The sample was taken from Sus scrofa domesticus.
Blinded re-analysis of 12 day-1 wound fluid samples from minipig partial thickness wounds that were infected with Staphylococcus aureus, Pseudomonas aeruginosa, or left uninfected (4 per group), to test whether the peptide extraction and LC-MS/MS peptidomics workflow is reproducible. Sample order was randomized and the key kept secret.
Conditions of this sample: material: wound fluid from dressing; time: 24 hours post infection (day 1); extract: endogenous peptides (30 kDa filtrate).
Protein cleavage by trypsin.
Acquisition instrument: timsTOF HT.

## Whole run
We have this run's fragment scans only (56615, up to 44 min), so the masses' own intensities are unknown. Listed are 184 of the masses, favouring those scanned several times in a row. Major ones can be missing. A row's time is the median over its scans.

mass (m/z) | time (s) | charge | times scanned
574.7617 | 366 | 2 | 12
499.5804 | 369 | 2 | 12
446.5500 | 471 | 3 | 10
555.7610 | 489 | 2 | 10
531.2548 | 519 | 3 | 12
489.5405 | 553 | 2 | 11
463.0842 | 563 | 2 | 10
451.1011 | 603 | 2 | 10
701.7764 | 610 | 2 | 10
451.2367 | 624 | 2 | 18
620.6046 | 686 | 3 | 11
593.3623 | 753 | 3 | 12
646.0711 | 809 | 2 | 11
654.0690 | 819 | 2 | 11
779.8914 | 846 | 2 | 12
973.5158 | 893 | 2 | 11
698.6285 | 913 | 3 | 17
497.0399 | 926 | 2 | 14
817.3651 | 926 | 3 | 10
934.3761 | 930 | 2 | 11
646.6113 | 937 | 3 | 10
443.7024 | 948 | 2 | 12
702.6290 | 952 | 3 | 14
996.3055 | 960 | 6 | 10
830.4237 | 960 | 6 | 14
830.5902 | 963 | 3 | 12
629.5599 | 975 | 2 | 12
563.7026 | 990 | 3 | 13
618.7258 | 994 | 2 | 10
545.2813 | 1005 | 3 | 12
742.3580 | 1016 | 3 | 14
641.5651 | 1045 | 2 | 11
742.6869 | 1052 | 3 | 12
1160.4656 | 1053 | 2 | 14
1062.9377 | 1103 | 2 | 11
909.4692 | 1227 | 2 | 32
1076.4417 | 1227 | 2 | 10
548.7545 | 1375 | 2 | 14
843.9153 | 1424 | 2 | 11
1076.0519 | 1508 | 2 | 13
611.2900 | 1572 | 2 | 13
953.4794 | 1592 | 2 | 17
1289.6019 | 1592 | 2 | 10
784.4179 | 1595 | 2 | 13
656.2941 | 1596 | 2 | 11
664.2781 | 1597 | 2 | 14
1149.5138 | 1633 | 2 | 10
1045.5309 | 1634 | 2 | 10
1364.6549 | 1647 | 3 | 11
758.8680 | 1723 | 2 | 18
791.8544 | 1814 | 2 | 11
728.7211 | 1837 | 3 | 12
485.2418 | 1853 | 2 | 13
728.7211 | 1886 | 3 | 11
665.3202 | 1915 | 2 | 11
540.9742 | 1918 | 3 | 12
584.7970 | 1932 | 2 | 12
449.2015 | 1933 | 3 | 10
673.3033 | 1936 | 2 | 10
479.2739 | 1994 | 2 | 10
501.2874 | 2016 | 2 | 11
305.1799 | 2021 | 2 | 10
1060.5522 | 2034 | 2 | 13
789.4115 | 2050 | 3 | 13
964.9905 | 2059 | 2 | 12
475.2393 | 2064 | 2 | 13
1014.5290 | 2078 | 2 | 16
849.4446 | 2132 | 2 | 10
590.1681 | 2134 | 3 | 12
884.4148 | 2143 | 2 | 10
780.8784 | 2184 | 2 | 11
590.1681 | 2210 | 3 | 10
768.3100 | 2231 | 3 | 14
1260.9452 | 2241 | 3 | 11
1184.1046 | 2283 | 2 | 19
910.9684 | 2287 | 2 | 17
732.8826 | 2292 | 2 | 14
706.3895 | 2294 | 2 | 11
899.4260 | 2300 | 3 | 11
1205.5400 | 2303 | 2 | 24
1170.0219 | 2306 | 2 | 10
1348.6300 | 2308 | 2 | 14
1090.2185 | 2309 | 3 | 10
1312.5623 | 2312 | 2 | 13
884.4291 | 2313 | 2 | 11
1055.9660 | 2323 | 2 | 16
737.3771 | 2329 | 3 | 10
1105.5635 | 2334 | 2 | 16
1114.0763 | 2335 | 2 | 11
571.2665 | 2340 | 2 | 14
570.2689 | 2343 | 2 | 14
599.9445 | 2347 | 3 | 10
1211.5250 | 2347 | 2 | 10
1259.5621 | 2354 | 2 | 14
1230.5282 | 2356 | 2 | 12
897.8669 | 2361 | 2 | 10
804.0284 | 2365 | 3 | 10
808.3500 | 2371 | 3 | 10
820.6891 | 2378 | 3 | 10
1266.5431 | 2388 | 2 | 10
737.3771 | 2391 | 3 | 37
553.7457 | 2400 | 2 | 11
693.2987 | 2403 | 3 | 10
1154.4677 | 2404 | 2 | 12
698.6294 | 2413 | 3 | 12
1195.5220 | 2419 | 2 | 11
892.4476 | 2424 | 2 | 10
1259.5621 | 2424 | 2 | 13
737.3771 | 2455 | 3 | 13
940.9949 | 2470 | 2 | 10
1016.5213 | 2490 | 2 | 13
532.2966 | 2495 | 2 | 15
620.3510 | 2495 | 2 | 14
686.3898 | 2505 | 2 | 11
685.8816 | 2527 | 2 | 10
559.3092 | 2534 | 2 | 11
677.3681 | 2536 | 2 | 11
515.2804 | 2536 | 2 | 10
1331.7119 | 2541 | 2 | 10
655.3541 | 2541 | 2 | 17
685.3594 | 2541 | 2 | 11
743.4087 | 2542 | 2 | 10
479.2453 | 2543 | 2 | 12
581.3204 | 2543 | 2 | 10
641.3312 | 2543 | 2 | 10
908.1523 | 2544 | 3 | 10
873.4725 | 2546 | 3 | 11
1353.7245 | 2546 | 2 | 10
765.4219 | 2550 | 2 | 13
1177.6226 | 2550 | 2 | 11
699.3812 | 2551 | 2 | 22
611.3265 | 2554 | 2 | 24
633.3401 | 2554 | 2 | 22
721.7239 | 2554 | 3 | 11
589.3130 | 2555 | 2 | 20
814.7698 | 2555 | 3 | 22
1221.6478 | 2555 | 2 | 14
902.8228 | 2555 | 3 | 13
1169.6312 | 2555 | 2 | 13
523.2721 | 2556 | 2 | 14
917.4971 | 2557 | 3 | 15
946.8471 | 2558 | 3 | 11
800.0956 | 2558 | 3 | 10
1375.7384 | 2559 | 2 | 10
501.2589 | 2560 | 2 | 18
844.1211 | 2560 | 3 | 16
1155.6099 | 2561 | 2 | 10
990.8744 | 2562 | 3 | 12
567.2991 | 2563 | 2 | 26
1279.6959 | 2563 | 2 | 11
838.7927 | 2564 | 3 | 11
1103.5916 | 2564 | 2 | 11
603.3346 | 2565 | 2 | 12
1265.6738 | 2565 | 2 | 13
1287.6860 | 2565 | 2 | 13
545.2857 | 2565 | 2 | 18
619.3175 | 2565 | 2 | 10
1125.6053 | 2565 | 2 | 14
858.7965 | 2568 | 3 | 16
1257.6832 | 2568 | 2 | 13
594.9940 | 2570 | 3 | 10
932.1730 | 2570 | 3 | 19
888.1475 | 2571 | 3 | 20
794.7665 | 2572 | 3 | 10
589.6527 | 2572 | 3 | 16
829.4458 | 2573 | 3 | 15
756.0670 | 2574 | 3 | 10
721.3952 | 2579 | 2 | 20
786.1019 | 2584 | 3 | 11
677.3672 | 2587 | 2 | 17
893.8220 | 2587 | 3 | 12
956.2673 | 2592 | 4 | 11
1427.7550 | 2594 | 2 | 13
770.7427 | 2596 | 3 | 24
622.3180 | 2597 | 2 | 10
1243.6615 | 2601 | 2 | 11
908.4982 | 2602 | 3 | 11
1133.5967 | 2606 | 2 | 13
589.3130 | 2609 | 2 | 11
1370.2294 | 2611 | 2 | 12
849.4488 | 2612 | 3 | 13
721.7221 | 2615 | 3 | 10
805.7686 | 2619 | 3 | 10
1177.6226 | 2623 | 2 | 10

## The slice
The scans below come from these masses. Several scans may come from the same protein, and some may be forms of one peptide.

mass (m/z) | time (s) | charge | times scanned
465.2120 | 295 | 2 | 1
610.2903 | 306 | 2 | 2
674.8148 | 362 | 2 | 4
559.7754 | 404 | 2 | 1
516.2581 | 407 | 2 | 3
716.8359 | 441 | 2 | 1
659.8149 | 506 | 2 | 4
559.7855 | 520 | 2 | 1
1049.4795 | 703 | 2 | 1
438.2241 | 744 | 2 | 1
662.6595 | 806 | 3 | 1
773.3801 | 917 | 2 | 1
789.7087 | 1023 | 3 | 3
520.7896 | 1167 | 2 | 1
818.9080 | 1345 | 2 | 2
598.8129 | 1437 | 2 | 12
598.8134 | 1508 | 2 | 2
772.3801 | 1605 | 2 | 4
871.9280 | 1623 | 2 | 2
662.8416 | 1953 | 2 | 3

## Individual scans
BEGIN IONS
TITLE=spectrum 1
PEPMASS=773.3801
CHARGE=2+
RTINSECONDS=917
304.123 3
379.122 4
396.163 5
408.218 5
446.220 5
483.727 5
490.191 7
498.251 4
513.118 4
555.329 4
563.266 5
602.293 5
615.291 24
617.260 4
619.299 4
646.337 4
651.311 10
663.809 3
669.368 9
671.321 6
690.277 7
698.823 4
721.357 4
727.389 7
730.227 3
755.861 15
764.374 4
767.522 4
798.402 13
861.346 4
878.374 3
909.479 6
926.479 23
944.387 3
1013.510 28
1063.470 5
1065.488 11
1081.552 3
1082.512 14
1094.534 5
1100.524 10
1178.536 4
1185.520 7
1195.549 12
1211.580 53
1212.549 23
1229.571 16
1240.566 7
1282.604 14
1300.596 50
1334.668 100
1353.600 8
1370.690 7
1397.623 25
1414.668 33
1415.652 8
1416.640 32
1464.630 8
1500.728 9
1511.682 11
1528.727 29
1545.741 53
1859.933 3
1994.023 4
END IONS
Assigned peaks: y4 446.220, b9-H2O(2+) 498.251, b5 555.329, b11(2+) 615.291, b6 669.368, b13-H2O(2+) 698.823, precursor-H2O(2+) 764.374, b7 798.402, b8 926.479, b9 1013.510, b10-H2O 1082.512, b10 1100.524, b11-H2O 1211.580, b11-NH3 1212.549, b11 1229.571, b12-H2O 1282.604, b12 1300.596, b13-NH3 1397.623, b13 1414.668, precursor 1545.741
Rank 1: AVDRLNEQSSEANL [99%]
From: Prophenin and tritrpticin precursor (P51524) (or a close relative)

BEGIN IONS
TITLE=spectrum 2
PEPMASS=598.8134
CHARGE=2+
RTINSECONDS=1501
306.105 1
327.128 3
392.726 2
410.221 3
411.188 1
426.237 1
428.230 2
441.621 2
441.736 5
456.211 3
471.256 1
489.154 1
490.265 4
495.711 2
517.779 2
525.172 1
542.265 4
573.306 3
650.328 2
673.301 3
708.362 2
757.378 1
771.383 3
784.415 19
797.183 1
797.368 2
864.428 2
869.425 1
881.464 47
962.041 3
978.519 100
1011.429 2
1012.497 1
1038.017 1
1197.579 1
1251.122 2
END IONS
Assigned peaks: internal-PPPNFP 650.328, b7 771.383, y7 784.415, y8-NH3 864.428, y8 881.464, y9 978.519
Rank 1: AFPPPNFPGPR [99%]
From: a variant or close relative of Prophenin and tritrpticin precursor (P51524)

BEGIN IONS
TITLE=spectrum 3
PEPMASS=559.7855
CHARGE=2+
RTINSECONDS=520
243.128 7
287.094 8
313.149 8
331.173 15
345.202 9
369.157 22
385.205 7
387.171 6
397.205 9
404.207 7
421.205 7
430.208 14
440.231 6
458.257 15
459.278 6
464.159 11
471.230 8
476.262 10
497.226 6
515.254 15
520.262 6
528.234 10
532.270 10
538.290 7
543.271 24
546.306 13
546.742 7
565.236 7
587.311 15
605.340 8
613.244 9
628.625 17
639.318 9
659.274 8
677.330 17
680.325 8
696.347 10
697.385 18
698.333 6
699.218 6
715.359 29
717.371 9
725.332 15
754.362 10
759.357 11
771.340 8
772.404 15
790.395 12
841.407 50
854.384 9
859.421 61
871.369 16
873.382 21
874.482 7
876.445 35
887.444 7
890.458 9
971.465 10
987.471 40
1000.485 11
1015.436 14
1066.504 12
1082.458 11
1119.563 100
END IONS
Assigned peaks: y4 404.207, b8-H2O(2+) 421.205, b8(2+) 430.208, b4 458.257, y5-NH3 515.254, y5 532.270, b5 587.311, b6-NH3 698.333, b6 715.359, b7-H2O 754.362, b8-H2O 841.407, b8 859.421, b9 987.471, y9-NH3 1000.485
Rank 1: TKVEEQGSQL [98%]
From: Apolipoprotein E (APOE, P18650)

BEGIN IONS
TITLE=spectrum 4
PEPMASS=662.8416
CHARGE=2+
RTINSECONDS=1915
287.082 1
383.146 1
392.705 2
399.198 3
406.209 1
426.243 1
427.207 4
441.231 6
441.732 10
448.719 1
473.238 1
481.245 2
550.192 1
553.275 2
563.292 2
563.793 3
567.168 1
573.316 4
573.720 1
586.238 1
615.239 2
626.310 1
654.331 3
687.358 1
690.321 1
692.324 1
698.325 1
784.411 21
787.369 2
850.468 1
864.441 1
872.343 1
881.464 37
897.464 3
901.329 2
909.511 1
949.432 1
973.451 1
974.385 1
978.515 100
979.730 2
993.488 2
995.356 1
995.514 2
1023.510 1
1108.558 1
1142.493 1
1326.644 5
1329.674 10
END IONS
Against scan 2, the neutral mass is about 128.06 Da heavier. Recurring here: that scan's y7, y8 and y9.
Assigned peaks: y7(2+) 392.705, internal-PPPN 406.209, y4 426.243, y8(2+) 441.231, y9-NH3(2+) 481.245, internal-PPPNF 553.275, y10(2+) 563.292, y5 573.316, precursor-NH3(2+) 654.331, y6 687.358, y7 784.411, y8-NH3 864.441, y8 881.464, y9 978.515, y10-NH3 1108.558
Rank 1: QAFPPPNFPGPR [99%]
From: a variant or close relative of Prophenin and tritrpticin precursor (P51524)

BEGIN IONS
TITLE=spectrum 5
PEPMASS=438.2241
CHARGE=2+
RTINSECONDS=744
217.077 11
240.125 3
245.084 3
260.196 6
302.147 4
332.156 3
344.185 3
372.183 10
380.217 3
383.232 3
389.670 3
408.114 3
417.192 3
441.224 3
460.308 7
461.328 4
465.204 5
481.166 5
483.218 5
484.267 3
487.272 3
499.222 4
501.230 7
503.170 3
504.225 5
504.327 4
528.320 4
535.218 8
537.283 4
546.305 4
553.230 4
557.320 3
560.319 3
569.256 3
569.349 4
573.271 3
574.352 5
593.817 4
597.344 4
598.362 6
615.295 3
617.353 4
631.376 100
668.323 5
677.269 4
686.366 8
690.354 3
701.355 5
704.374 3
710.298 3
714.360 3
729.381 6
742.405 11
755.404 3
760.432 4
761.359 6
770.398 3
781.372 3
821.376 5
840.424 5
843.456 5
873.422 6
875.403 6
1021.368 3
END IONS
Assigned peaks: y2 260.196, internal-GNSI 372.183, y4 460.308, b5 503.170, y5-NH3 557.320, y5 574.352, y6 631.376, y7-H2O 742.405
Rank 1: DEGNSILK [99%]
From: Coagulation factor V (F5, Q9GLP1)

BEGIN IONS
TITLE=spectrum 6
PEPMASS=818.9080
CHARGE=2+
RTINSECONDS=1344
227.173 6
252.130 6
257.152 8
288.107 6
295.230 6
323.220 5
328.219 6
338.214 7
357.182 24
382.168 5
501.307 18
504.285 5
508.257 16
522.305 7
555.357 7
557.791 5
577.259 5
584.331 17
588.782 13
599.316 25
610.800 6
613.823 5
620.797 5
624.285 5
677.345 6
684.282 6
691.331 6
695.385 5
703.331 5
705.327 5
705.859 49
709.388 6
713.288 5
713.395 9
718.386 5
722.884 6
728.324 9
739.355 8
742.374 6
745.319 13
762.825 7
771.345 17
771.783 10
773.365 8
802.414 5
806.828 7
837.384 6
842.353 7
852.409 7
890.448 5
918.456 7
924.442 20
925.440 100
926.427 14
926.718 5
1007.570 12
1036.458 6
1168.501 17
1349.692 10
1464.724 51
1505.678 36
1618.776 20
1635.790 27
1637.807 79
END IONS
Assigned peaks: b2 227.173, a3 328.219, b3-H2O 338.214, b5 584.331, y9 925.440, y10-NH3 1036.458, y11 1168.501, b12 1349.692, b13 1464.724
Rank 1: LLELDQPPKADEDPG [80%]
From: Prophenin and tritrpticin precursor (P51524) (or a close relative), if the peptide is right

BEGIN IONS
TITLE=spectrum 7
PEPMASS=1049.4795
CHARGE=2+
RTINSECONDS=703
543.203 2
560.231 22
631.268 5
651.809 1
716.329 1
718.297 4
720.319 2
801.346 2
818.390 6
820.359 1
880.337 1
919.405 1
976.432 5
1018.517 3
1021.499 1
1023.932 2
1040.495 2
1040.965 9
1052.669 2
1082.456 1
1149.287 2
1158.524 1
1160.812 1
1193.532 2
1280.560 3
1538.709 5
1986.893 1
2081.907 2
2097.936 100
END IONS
Assigned peaks: y5-NH3 543.203, y5 560.231, y6 631.268, y7 718.297, b7-NH3 801.346, b7 818.390, b18(2+) 919.405, b19(2+) 976.432, b9 1018.517, precursor-NH3(2+) 1040.965, y12 1193.532, y13 1280.560, b15 1538.709, precursor 2097.936
Rank 1: ERM(ox)QSAVSISSSTSAPSDNQ [90%]
From: Apolipoprotein E (APOE, P18650)

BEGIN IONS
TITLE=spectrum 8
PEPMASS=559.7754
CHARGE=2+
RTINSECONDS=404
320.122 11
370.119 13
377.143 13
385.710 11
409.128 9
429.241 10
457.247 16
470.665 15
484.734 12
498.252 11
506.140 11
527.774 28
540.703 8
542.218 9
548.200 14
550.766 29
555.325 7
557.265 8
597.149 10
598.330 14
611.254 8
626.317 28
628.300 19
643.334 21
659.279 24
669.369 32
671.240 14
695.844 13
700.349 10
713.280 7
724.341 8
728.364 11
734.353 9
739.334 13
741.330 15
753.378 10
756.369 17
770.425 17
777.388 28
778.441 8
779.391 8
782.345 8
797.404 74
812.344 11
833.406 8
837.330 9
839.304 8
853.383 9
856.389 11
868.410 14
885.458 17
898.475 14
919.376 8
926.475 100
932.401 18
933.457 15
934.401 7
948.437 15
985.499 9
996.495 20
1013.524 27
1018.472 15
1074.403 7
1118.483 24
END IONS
Compared with scan 1, the neutral mass is about 427.21 Da lighter. Recurring here: scan 1's b5, b6 and b8.
Assigned peaks: b9-H2O(2+) 498.252, precursor-H2O(2+) 550.766, b5 555.325, b6 669.369, y7 833.406, a8 898.475, b8 926.475, y8 948.437
Rank 1: AVDRLNEQSS [99%]
From: Prophenin and tritrpticin precursor (P51524) (or a close relative)

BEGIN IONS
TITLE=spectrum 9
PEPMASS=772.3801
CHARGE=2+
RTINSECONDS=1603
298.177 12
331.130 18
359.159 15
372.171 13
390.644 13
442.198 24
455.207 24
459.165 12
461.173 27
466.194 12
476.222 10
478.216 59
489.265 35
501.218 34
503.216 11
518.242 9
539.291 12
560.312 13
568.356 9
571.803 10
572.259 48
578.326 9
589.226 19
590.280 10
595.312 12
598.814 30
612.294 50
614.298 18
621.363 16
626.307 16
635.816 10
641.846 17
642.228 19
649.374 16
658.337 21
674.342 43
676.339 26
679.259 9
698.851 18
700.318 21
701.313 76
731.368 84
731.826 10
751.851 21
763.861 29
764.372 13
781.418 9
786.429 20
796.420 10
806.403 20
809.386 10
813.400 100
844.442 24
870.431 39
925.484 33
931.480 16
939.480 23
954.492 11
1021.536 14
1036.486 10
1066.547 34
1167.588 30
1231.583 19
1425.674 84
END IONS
Assigned peaks: internal-PVT 298.177, y3-H2O 359.159, b3 372.171, y4 478.216, b4 501.218, b5 572.259, y6 674.342, b6 700.318, y7 731.368, precursor-NH3(2+) 763.861, b7 813.400, y8 844.442, b8 870.431, y9-H2O 954.492, b10 1066.547, b11 1167.588
Rank 1: EELEAQLGPVTQET [99%]
From: Apolipoprotein E (APOE, P18650)

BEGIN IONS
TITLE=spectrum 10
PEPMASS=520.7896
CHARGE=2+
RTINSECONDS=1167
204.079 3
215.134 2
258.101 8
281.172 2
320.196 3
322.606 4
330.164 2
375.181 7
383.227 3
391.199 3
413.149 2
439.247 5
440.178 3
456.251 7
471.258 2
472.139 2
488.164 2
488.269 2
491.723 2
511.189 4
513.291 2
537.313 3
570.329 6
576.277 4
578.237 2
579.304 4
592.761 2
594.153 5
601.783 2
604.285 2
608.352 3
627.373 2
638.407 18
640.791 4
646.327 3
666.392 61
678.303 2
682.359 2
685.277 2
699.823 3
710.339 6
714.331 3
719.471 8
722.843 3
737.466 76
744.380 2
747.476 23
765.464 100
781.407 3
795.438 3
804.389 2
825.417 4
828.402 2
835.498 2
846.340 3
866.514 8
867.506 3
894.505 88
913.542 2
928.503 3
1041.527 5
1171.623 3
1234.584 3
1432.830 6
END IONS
Assigned peaks: y3 375.181, b7(2+) 383.227, b8-NH3(2+) 439.247, b4 456.251, y4 488.269, b6 666.392, a7 737.466, b7 765.464, b8 894.505
Rank 1: ERLGPLVEQ [90%]
From: Apolipoprotein E (APOE, P18650)

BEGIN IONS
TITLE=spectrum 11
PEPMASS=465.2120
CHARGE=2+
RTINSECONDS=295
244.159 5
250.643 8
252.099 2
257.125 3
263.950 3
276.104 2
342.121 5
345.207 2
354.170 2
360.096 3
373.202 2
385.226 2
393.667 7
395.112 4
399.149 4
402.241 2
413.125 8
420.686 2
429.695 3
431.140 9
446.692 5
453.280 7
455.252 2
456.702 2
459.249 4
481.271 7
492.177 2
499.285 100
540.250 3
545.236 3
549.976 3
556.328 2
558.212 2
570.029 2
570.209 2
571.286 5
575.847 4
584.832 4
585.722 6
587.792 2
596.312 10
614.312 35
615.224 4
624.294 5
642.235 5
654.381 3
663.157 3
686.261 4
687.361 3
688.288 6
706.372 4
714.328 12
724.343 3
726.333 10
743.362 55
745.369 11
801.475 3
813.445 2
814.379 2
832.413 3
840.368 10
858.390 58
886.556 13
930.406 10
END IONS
Assigned peaks: y3 345.207, internal-EDPG 399.149, y4 402.241, b4-H2O 413.125, y8-H2O(2+) 420.686, y8(2+) 429.695, b4 431.140, precursor-NH3(2+) 456.702, y5-H2O 481.271, y5 499.285, y6-H2O 596.312, y6 614.312, b7 686.261, y7-NH3 726.333, y7 743.362, y8-H2O 840.368, y8 858.390
Rank 1: ADEDPGTPK [99%]
From: Prophenin and tritrpticin precursor (P51524) (or a close relative)

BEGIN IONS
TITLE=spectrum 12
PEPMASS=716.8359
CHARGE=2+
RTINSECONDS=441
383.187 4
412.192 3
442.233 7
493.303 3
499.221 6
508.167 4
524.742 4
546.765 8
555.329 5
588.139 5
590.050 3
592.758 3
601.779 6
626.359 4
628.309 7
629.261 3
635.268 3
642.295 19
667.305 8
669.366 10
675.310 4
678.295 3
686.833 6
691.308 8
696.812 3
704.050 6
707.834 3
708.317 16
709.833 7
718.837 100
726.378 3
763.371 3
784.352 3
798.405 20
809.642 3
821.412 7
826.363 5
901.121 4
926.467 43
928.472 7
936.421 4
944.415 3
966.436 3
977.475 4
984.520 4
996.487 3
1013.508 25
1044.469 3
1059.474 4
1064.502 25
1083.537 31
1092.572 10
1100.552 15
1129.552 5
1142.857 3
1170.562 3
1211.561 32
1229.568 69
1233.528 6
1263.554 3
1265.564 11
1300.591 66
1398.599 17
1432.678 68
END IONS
Against scan 1, this peptide measures about 113.09 Da lighter. The peaks in common include scan 1's b5, b6, b7, b8, b9, b11 and b12.
Assigned peaks: b4 442.233, b5 555.329, y6 635.268, b12-NH3(2+) 642.295, b6 669.366, precursor-H2O(2+) 707.834, precursor-NH3(2+) 708.317, b7 798.405, b8 926.467, b9-NH3 996.487, b9 1013.508, b10 1100.552, b11-H2O 1211.561, b11 1229.568, b12 1300.591
Rank 1: AVDRLNEQSSEAN [99%]
From: Prophenin and tritrpticin precursor (P51524) (or a close relative)

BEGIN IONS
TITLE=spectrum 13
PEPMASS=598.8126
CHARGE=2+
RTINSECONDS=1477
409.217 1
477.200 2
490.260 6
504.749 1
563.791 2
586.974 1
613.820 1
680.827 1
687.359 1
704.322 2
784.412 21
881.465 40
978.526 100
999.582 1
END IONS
Same precursor as scan 2 and at about the same time. Recurring here: that scan's y7, y8 and y9.
Assigned peaks: y4-NH3 409.217, y6 687.359, y7 784.412, y8 881.465, y9 978.526
Rank 1: AFPPPNFPGPR [90%]
From: a variant or close relative of Prophenin and tritrpticin precursor (P51524)

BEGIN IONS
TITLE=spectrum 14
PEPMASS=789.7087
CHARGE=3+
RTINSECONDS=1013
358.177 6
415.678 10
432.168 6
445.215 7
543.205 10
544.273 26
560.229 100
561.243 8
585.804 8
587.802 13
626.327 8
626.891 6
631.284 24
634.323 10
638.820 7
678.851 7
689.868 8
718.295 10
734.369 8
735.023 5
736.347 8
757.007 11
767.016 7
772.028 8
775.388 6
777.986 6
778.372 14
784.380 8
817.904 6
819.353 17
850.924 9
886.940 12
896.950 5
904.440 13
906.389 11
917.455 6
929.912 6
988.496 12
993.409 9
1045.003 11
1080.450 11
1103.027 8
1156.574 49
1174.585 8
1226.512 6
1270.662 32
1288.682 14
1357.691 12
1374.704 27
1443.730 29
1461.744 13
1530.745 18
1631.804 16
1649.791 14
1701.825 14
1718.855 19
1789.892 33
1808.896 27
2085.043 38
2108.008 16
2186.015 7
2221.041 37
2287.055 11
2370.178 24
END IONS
Assigned peaks: y5-NH3 543.205, b10(2+) 544.273, y5 560.229, internal-ERM(ox)Q 561.243, b11(2+) 587.802, b13-H2O(2+) 678.851, y7 718.295, y8 819.353, b18(2+) 904.440, y9 906.389, b8 917.455, b9 988.496, y10 993.409, b21-H2O(2+) 1045.003, y11 1080.450, b11-H2O 1156.574, b11 1174.585, b12-NH3 1270.662, b13-NH3 1357.691, b13 1374.704, b14-H2O 1443.730, b14 1461.744, b15-H2O 1530.745, b16-H2O 1631.804, b16 1649.791, b17-H2O 1718.855, b18-H2O 1789.892, b22 2221.041
Rank 1: GLVERM(ox)QSAVSISSSTSAPSDNQ [99%]
From: Apolipoprotein E (APOE, P18650)

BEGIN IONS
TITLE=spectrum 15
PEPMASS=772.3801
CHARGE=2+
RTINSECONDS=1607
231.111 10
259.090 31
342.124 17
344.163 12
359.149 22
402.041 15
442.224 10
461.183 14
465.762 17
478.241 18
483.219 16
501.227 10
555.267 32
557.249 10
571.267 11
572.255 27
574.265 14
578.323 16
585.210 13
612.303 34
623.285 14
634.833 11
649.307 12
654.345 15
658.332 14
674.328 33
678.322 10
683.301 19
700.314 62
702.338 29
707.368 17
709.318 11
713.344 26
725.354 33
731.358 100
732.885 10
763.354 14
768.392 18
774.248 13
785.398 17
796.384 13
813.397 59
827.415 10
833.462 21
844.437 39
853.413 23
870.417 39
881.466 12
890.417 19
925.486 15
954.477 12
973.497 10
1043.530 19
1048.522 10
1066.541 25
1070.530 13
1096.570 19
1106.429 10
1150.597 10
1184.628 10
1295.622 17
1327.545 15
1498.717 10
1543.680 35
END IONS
The same precursor as scan 9 and at about the same time. Shared peaks include scan 9's b5, b6, b7, b8, b10, y6, y7 and y8.
Assigned peaks: b2 259.090, y3-H2O 359.149, y4-NH3 461.183, b4 501.227, b5 572.255, y6 674.328, b6 700.314, y7-H2O 713.344, y7 731.358, a7 785.398, b7-NH3 796.384, b7 813.397, y8-NH3 827.415, y8 844.437, b8 870.417, y9-H2O 954.477, y10 1043.530, b10-H2O 1048.522, b10 1066.541, b12 1295.622
Rank 1: EELEAQLGPVTQET [99%]
From: Apolipoprotein E (APOE, P18650)

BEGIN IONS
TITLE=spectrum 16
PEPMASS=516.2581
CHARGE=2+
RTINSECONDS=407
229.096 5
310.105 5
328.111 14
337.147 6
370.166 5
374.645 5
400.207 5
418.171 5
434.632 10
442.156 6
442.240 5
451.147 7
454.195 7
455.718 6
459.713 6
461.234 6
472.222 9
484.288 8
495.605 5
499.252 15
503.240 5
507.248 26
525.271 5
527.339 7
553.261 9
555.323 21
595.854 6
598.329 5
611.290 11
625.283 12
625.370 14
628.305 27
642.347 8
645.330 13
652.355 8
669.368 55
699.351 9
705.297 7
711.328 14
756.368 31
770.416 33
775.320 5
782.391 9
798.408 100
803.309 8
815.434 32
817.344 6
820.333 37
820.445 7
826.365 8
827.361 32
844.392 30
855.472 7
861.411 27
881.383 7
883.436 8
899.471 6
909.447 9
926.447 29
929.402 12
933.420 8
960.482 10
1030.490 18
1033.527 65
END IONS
Relative to scan 8, this peptide measures about 87.03 Da lighter. Shared peaks include that scan's b5 and b6. Shifted by that mass: scan 8's y8 to 861.411 (y7 here).
Assigned peaks: b4 442.240, y8-NH3(2+) 472.222, internal-VDRL 484.288, precursor-H2O(2+) 507.248, b5 555.323, b6 669.368, a7 770.416, b7 798.408, y7-NH3 844.392, y7 861.411, b8-NH3 909.447, y8 960.482
Rank 1: AVDRLNEQS [99%]
From: Prophenin and tritrpticin precursor (P51524) (or a close relative)

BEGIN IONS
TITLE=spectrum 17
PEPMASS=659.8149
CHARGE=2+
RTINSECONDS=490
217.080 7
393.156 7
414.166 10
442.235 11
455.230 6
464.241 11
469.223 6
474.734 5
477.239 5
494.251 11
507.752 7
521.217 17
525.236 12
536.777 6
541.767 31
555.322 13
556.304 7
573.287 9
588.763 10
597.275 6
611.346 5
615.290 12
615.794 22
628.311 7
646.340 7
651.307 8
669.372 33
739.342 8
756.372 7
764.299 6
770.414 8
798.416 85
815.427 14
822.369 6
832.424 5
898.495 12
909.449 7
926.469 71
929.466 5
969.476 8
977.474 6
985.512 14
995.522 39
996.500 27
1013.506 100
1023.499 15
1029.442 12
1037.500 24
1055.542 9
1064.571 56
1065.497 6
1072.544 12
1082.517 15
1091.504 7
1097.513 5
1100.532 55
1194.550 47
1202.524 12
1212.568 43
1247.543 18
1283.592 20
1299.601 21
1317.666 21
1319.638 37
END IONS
Against scan 12, this peptide measures about 114.04 Da lighter. Shared peaks include scan 12's b4, b5, b6, b7, b8, b9 and b10. Shifted by that mass: that scan's y6 to 521.217 (y5 here).
Assigned peaks: internal-SE 217.080, y4 393.156, b4 442.235, b8-NH3(2+) 455.230, y5 521.217, b10-H2O(2+) 541.767, b5 555.322, b11(2+) 615.290, y11-NH3(2+) 615.794, precursor-NH3(2+) 651.307, b6 669.372, y7 764.299, a7 770.414, b7 798.416, b8-NH3 909.449, b8 926.469, b9 1013.506, b10-H2O 1082.517, b10 1100.532, b11-NH3 1212.568
Rank 1: AVDRLNEQSSEA [99%]
From: Prophenin and tritrpticin precursor (P51524) (or a close relative)

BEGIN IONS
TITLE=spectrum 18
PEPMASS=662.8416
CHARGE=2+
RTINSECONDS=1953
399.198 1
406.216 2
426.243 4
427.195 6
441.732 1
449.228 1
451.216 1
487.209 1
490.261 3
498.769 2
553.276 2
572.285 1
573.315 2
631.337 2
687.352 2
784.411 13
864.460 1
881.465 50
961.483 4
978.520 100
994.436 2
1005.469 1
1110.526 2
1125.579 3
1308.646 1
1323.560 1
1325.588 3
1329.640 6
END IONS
The same precursor as scan 4. Shared peaks include that scan's y4, y5, y6, y7, y8 and y9.
Assigned peaks: y4 426.243, b4-NH3 427.195, internal-PPPNF 553.276, y5 573.315, y6 687.352, y7 784.411, y8 881.465, y9-NH3 961.483, y9 978.520, y10 1125.579
Rank 1: QAFPPPNFPGPR [99%]
From: a variant or close relative of Prophenin and tritrpticin precursor (P51524)

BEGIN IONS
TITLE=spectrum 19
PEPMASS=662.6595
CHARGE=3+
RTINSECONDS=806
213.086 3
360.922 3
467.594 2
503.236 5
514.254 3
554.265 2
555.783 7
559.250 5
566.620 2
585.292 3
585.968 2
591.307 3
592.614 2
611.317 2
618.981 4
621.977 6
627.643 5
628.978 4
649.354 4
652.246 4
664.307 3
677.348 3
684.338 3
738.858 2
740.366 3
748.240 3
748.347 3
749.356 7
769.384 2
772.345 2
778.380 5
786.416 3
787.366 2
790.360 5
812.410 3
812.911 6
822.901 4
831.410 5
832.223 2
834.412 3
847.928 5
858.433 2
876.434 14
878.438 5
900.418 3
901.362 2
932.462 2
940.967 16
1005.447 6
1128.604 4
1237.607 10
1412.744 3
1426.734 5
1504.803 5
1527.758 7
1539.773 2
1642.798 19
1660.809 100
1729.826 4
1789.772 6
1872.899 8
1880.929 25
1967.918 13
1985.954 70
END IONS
Assigned peaks: b2 213.086, y9(2+) 503.236, b10(2+) 555.783, b12(2+) 684.338, y13(2+) 738.858, y7 748.347, b14(2+) 812.410, b15(2+) 847.928, b16(2+) 876.434, y16-H2O(2+) 878.438, b17-NH3(2+) 932.462, b17(2+) 940.967, y9 1005.447, y15-H2O 1642.798, y15 1660.809, b17 1880.929, precursor 1985.954
Rank 1: N(deam)PLPSKETIEQEKQAGES [95%]
From: Thymosin beta-4 (TMSB4, Q95274)

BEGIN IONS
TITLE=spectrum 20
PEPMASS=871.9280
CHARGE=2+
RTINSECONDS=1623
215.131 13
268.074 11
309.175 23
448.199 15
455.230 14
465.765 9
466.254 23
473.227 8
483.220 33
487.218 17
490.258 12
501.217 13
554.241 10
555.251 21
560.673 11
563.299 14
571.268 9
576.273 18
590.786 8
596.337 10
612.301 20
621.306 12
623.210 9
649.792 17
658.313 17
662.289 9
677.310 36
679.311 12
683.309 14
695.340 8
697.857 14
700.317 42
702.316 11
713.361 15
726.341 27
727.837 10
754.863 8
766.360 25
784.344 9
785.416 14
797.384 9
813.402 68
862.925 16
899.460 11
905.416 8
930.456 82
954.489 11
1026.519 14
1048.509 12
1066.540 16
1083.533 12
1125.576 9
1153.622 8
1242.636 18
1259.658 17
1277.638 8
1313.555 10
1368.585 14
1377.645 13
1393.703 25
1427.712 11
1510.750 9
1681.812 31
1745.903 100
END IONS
Against scan 9, this peptide measures about 199.10 Da heavier. The peaks in common include scan 9's b4, b6, b7 and b10. Shifted by that mass: that scan's y4 to 677.310 (y6 here), y7 to 930.456 (y9 here).
Assigned peaks: y4 448.199, a4 473.227, internal-QETQ 487.218, b4 501.217, b5-H2O 554.241, y5 576.273, y6 677.310, b6 700.317, b7 813.402, precursor-H2O(2+) 862.925, y9 930.456, y10-NH3 1026.519, b10 1066.540, y12 1242.636, b12-H2O 1277.638
Rank 1: EELEAQLGPVTQETQA [80%]
From: Apolipoprotein E (APOE, P18650), if the peptide is right

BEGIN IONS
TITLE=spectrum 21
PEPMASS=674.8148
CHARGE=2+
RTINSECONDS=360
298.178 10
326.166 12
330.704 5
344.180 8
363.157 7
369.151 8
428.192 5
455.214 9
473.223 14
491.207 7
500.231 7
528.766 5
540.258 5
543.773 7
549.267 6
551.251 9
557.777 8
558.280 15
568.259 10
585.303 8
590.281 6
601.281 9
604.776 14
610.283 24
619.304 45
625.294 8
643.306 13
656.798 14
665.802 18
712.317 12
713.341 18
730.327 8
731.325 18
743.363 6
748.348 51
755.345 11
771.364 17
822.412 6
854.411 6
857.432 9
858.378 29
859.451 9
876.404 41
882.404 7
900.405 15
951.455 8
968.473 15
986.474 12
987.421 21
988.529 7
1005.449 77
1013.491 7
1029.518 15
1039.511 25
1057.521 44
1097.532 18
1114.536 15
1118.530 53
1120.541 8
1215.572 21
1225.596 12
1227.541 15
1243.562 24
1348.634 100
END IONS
Compared with scan 19, the neutral mass is about 637.34 Da lighter. Shared peaks include that scan's y7 and y9. Moved by the same mass, divided by the ion's charge: scan 19's b16(2+) to 557.777 (b10(2+) here), b17 to 1243.562 (b11 here).
Assigned peaks: b3-H2O 326.166, b3 344.180, y4 363.157, b4-H2O 455.214, b4 473.223, y5 491.207, internal-IEQE 500.231, b10-NH3(2+) 549.267, y10-NH3(2+) 551.251, b10(2+) 557.777, b5 601.281, y11(2+) 610.283, y6 619.304, precursor-H2O(2+) 665.802, b6-H2O 712.317, b6 730.327, y7-NH3 731.325, y7 748.348, y8 876.404, b8-H2O 968.473, b8 986.474, y9-H2O 987.421, y9 1005.449, a9 1029.518, b9-H2O 1039.511, b9 1057.521, b10 1114.536, y10 1118.530, b11 1243.562
Rank 1: ETIEQEKQAGES [99%]
From: Thymosin beta-4 (TMSB4, Q95274)

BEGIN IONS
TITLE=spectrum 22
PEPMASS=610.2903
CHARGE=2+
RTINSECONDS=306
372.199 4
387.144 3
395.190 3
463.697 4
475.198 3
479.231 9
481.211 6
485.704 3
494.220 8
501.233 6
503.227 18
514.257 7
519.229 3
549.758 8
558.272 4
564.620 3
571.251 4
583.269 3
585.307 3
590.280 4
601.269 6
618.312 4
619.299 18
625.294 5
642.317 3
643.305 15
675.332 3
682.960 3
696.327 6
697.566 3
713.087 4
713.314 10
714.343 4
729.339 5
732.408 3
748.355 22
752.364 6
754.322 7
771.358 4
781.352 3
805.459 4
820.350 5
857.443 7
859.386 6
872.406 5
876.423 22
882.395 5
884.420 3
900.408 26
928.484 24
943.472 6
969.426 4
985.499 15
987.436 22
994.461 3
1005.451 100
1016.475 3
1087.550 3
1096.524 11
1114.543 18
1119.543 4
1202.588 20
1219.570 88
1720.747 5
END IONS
Relative to scan 21, the neutral mass is about 129.05 Da lighter. Shared peaks include that scan's y6, y7, y8 and y9. Shifted by that mass: that scan's b8 to 857.443 (b7 here), b9 to 928.484 (b8 here), b10 to 985.499 (b9 here).
Assigned peaks: y9-H2O(2+) 494.220, y9(2+) 503.227, b5-H2O 583.269, y6 619.299, y7 748.355, b7 857.443, y8-NH3 859.386, y8 876.423, b8 928.484, b9 985.499, y9-H2O 987.436, y9 1005.451, b10-H2O 1096.524, b10 1114.543
Rank 1: TIEQEKQAGES [99%]
From: Thymosin beta-4 (TMSB4, Q95274)

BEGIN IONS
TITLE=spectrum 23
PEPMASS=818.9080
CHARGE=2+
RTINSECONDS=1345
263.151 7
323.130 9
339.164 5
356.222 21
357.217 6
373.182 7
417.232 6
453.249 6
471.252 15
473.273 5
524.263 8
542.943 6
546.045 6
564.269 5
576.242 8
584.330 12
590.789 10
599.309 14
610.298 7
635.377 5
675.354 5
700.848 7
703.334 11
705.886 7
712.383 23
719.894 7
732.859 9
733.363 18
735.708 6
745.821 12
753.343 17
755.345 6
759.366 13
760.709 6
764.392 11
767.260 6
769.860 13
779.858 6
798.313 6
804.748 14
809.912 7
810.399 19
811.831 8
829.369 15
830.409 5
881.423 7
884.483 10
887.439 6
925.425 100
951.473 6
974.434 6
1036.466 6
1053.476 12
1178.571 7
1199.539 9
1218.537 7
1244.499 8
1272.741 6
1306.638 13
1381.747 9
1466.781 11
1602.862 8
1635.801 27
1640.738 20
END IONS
Assigned peaks: b3 356.222, y11-NH3(2+) 576.242, b5 584.330, b12(2+) 675.354, b6 712.383, b13(2+) 732.859, precursor-H2O(2+) 809.912, precursor-NH3(2+) 810.399, y9 925.425, y10-NH3 1036.466, y10 1053.476
Rank 1: LLELDQPPKADEDPG [70%]
From: Prophenin and tritrpticin precursor (P51524) (or a close relative), if the peptide is right

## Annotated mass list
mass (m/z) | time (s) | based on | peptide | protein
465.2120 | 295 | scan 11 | ADEDPGTPK | Prophenin and tritrpticin precursor (P51524) (or a close relative)
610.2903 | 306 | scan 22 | TIEQEKQAGES | TMSB4
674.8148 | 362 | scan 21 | ETIEQEKQAGES | TMSB4
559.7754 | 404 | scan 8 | AVDRLNEQSS | Prophenin and tritrpticin precursor (P51524) (or a close relative)
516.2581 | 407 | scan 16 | AVDRLNEQS | Prophenin and tritrpticin precursor (P51524) (or a close relative)
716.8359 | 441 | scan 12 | AVDRLNEQSSEAN | Prophenin and tritrpticin precursor (P51524) (or a close relative)
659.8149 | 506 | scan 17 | AVDRLNEQSSEA | Prophenin and tritrpticin precursor (P51524) (or a close relative)
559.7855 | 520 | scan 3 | TKVEEQGSQL | APOE
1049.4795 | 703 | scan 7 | ERM(ox)QSAVSISSSTSAPSDNQ | APOE
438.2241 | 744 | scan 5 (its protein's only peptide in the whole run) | DEGNSILK | F5 (rests on one peptide)
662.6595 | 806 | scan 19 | N(deam)PLPSKETIEQEKQAGES | TMSB4
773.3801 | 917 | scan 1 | AVDRLNEQSSEANL | Prophenin and tritrpticin precursor (P51524) (or a close relative)
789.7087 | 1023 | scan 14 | GLVERM(ox)QSAVSISSSTSAPSDNQ | APOE
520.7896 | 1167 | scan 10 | ERLGPLVEQ | APOE
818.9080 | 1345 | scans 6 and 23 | LLELDQPPKADEDPG (uncertain) | Prophenin and tritrpticin precursor (P51524) (or a close relative), if the peptide is right
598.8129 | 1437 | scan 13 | AFPPPNFPGPR | a variant or close relative of Prophenin and tritrpticin precursor (P51524)
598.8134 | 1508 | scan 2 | AFPPPNFPGPR | a variant or close relative of Prophenin and tritrpticin precursor (P51524)
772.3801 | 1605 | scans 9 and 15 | EELEAQLGPVTQET | APOE
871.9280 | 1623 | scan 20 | EELEAQLGPVTQETQA (uncertain) | APOE, if the peptide is right
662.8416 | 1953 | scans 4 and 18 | QAFPPPNFPGPR | a variant or close relative of Prophenin and tritrpticin precursor (P51524)

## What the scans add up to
- Scans 1, 2, 4, 8, 11, 12, 13, 16, 17 and 18: 8 peptides of Prophenin and tritrpticin precursor (P51524) or of its close relatives. Scans 6 and 23 may belong here too.
- Scans 3, 7, 9, 10, 14 and 15: 5 peptides of Apolipoprotein E (APOE, P18650). These scans cover residues 93-106, 196-204, 258-267 and 295-317 of its 317 residues. Scan 20 may belong here too.
- Scans 19, 21 and 22: 3 peptides of Thymosin beta-4 (TMSB4, Q95274). These scans cover residues 27-44 of its 44 residues.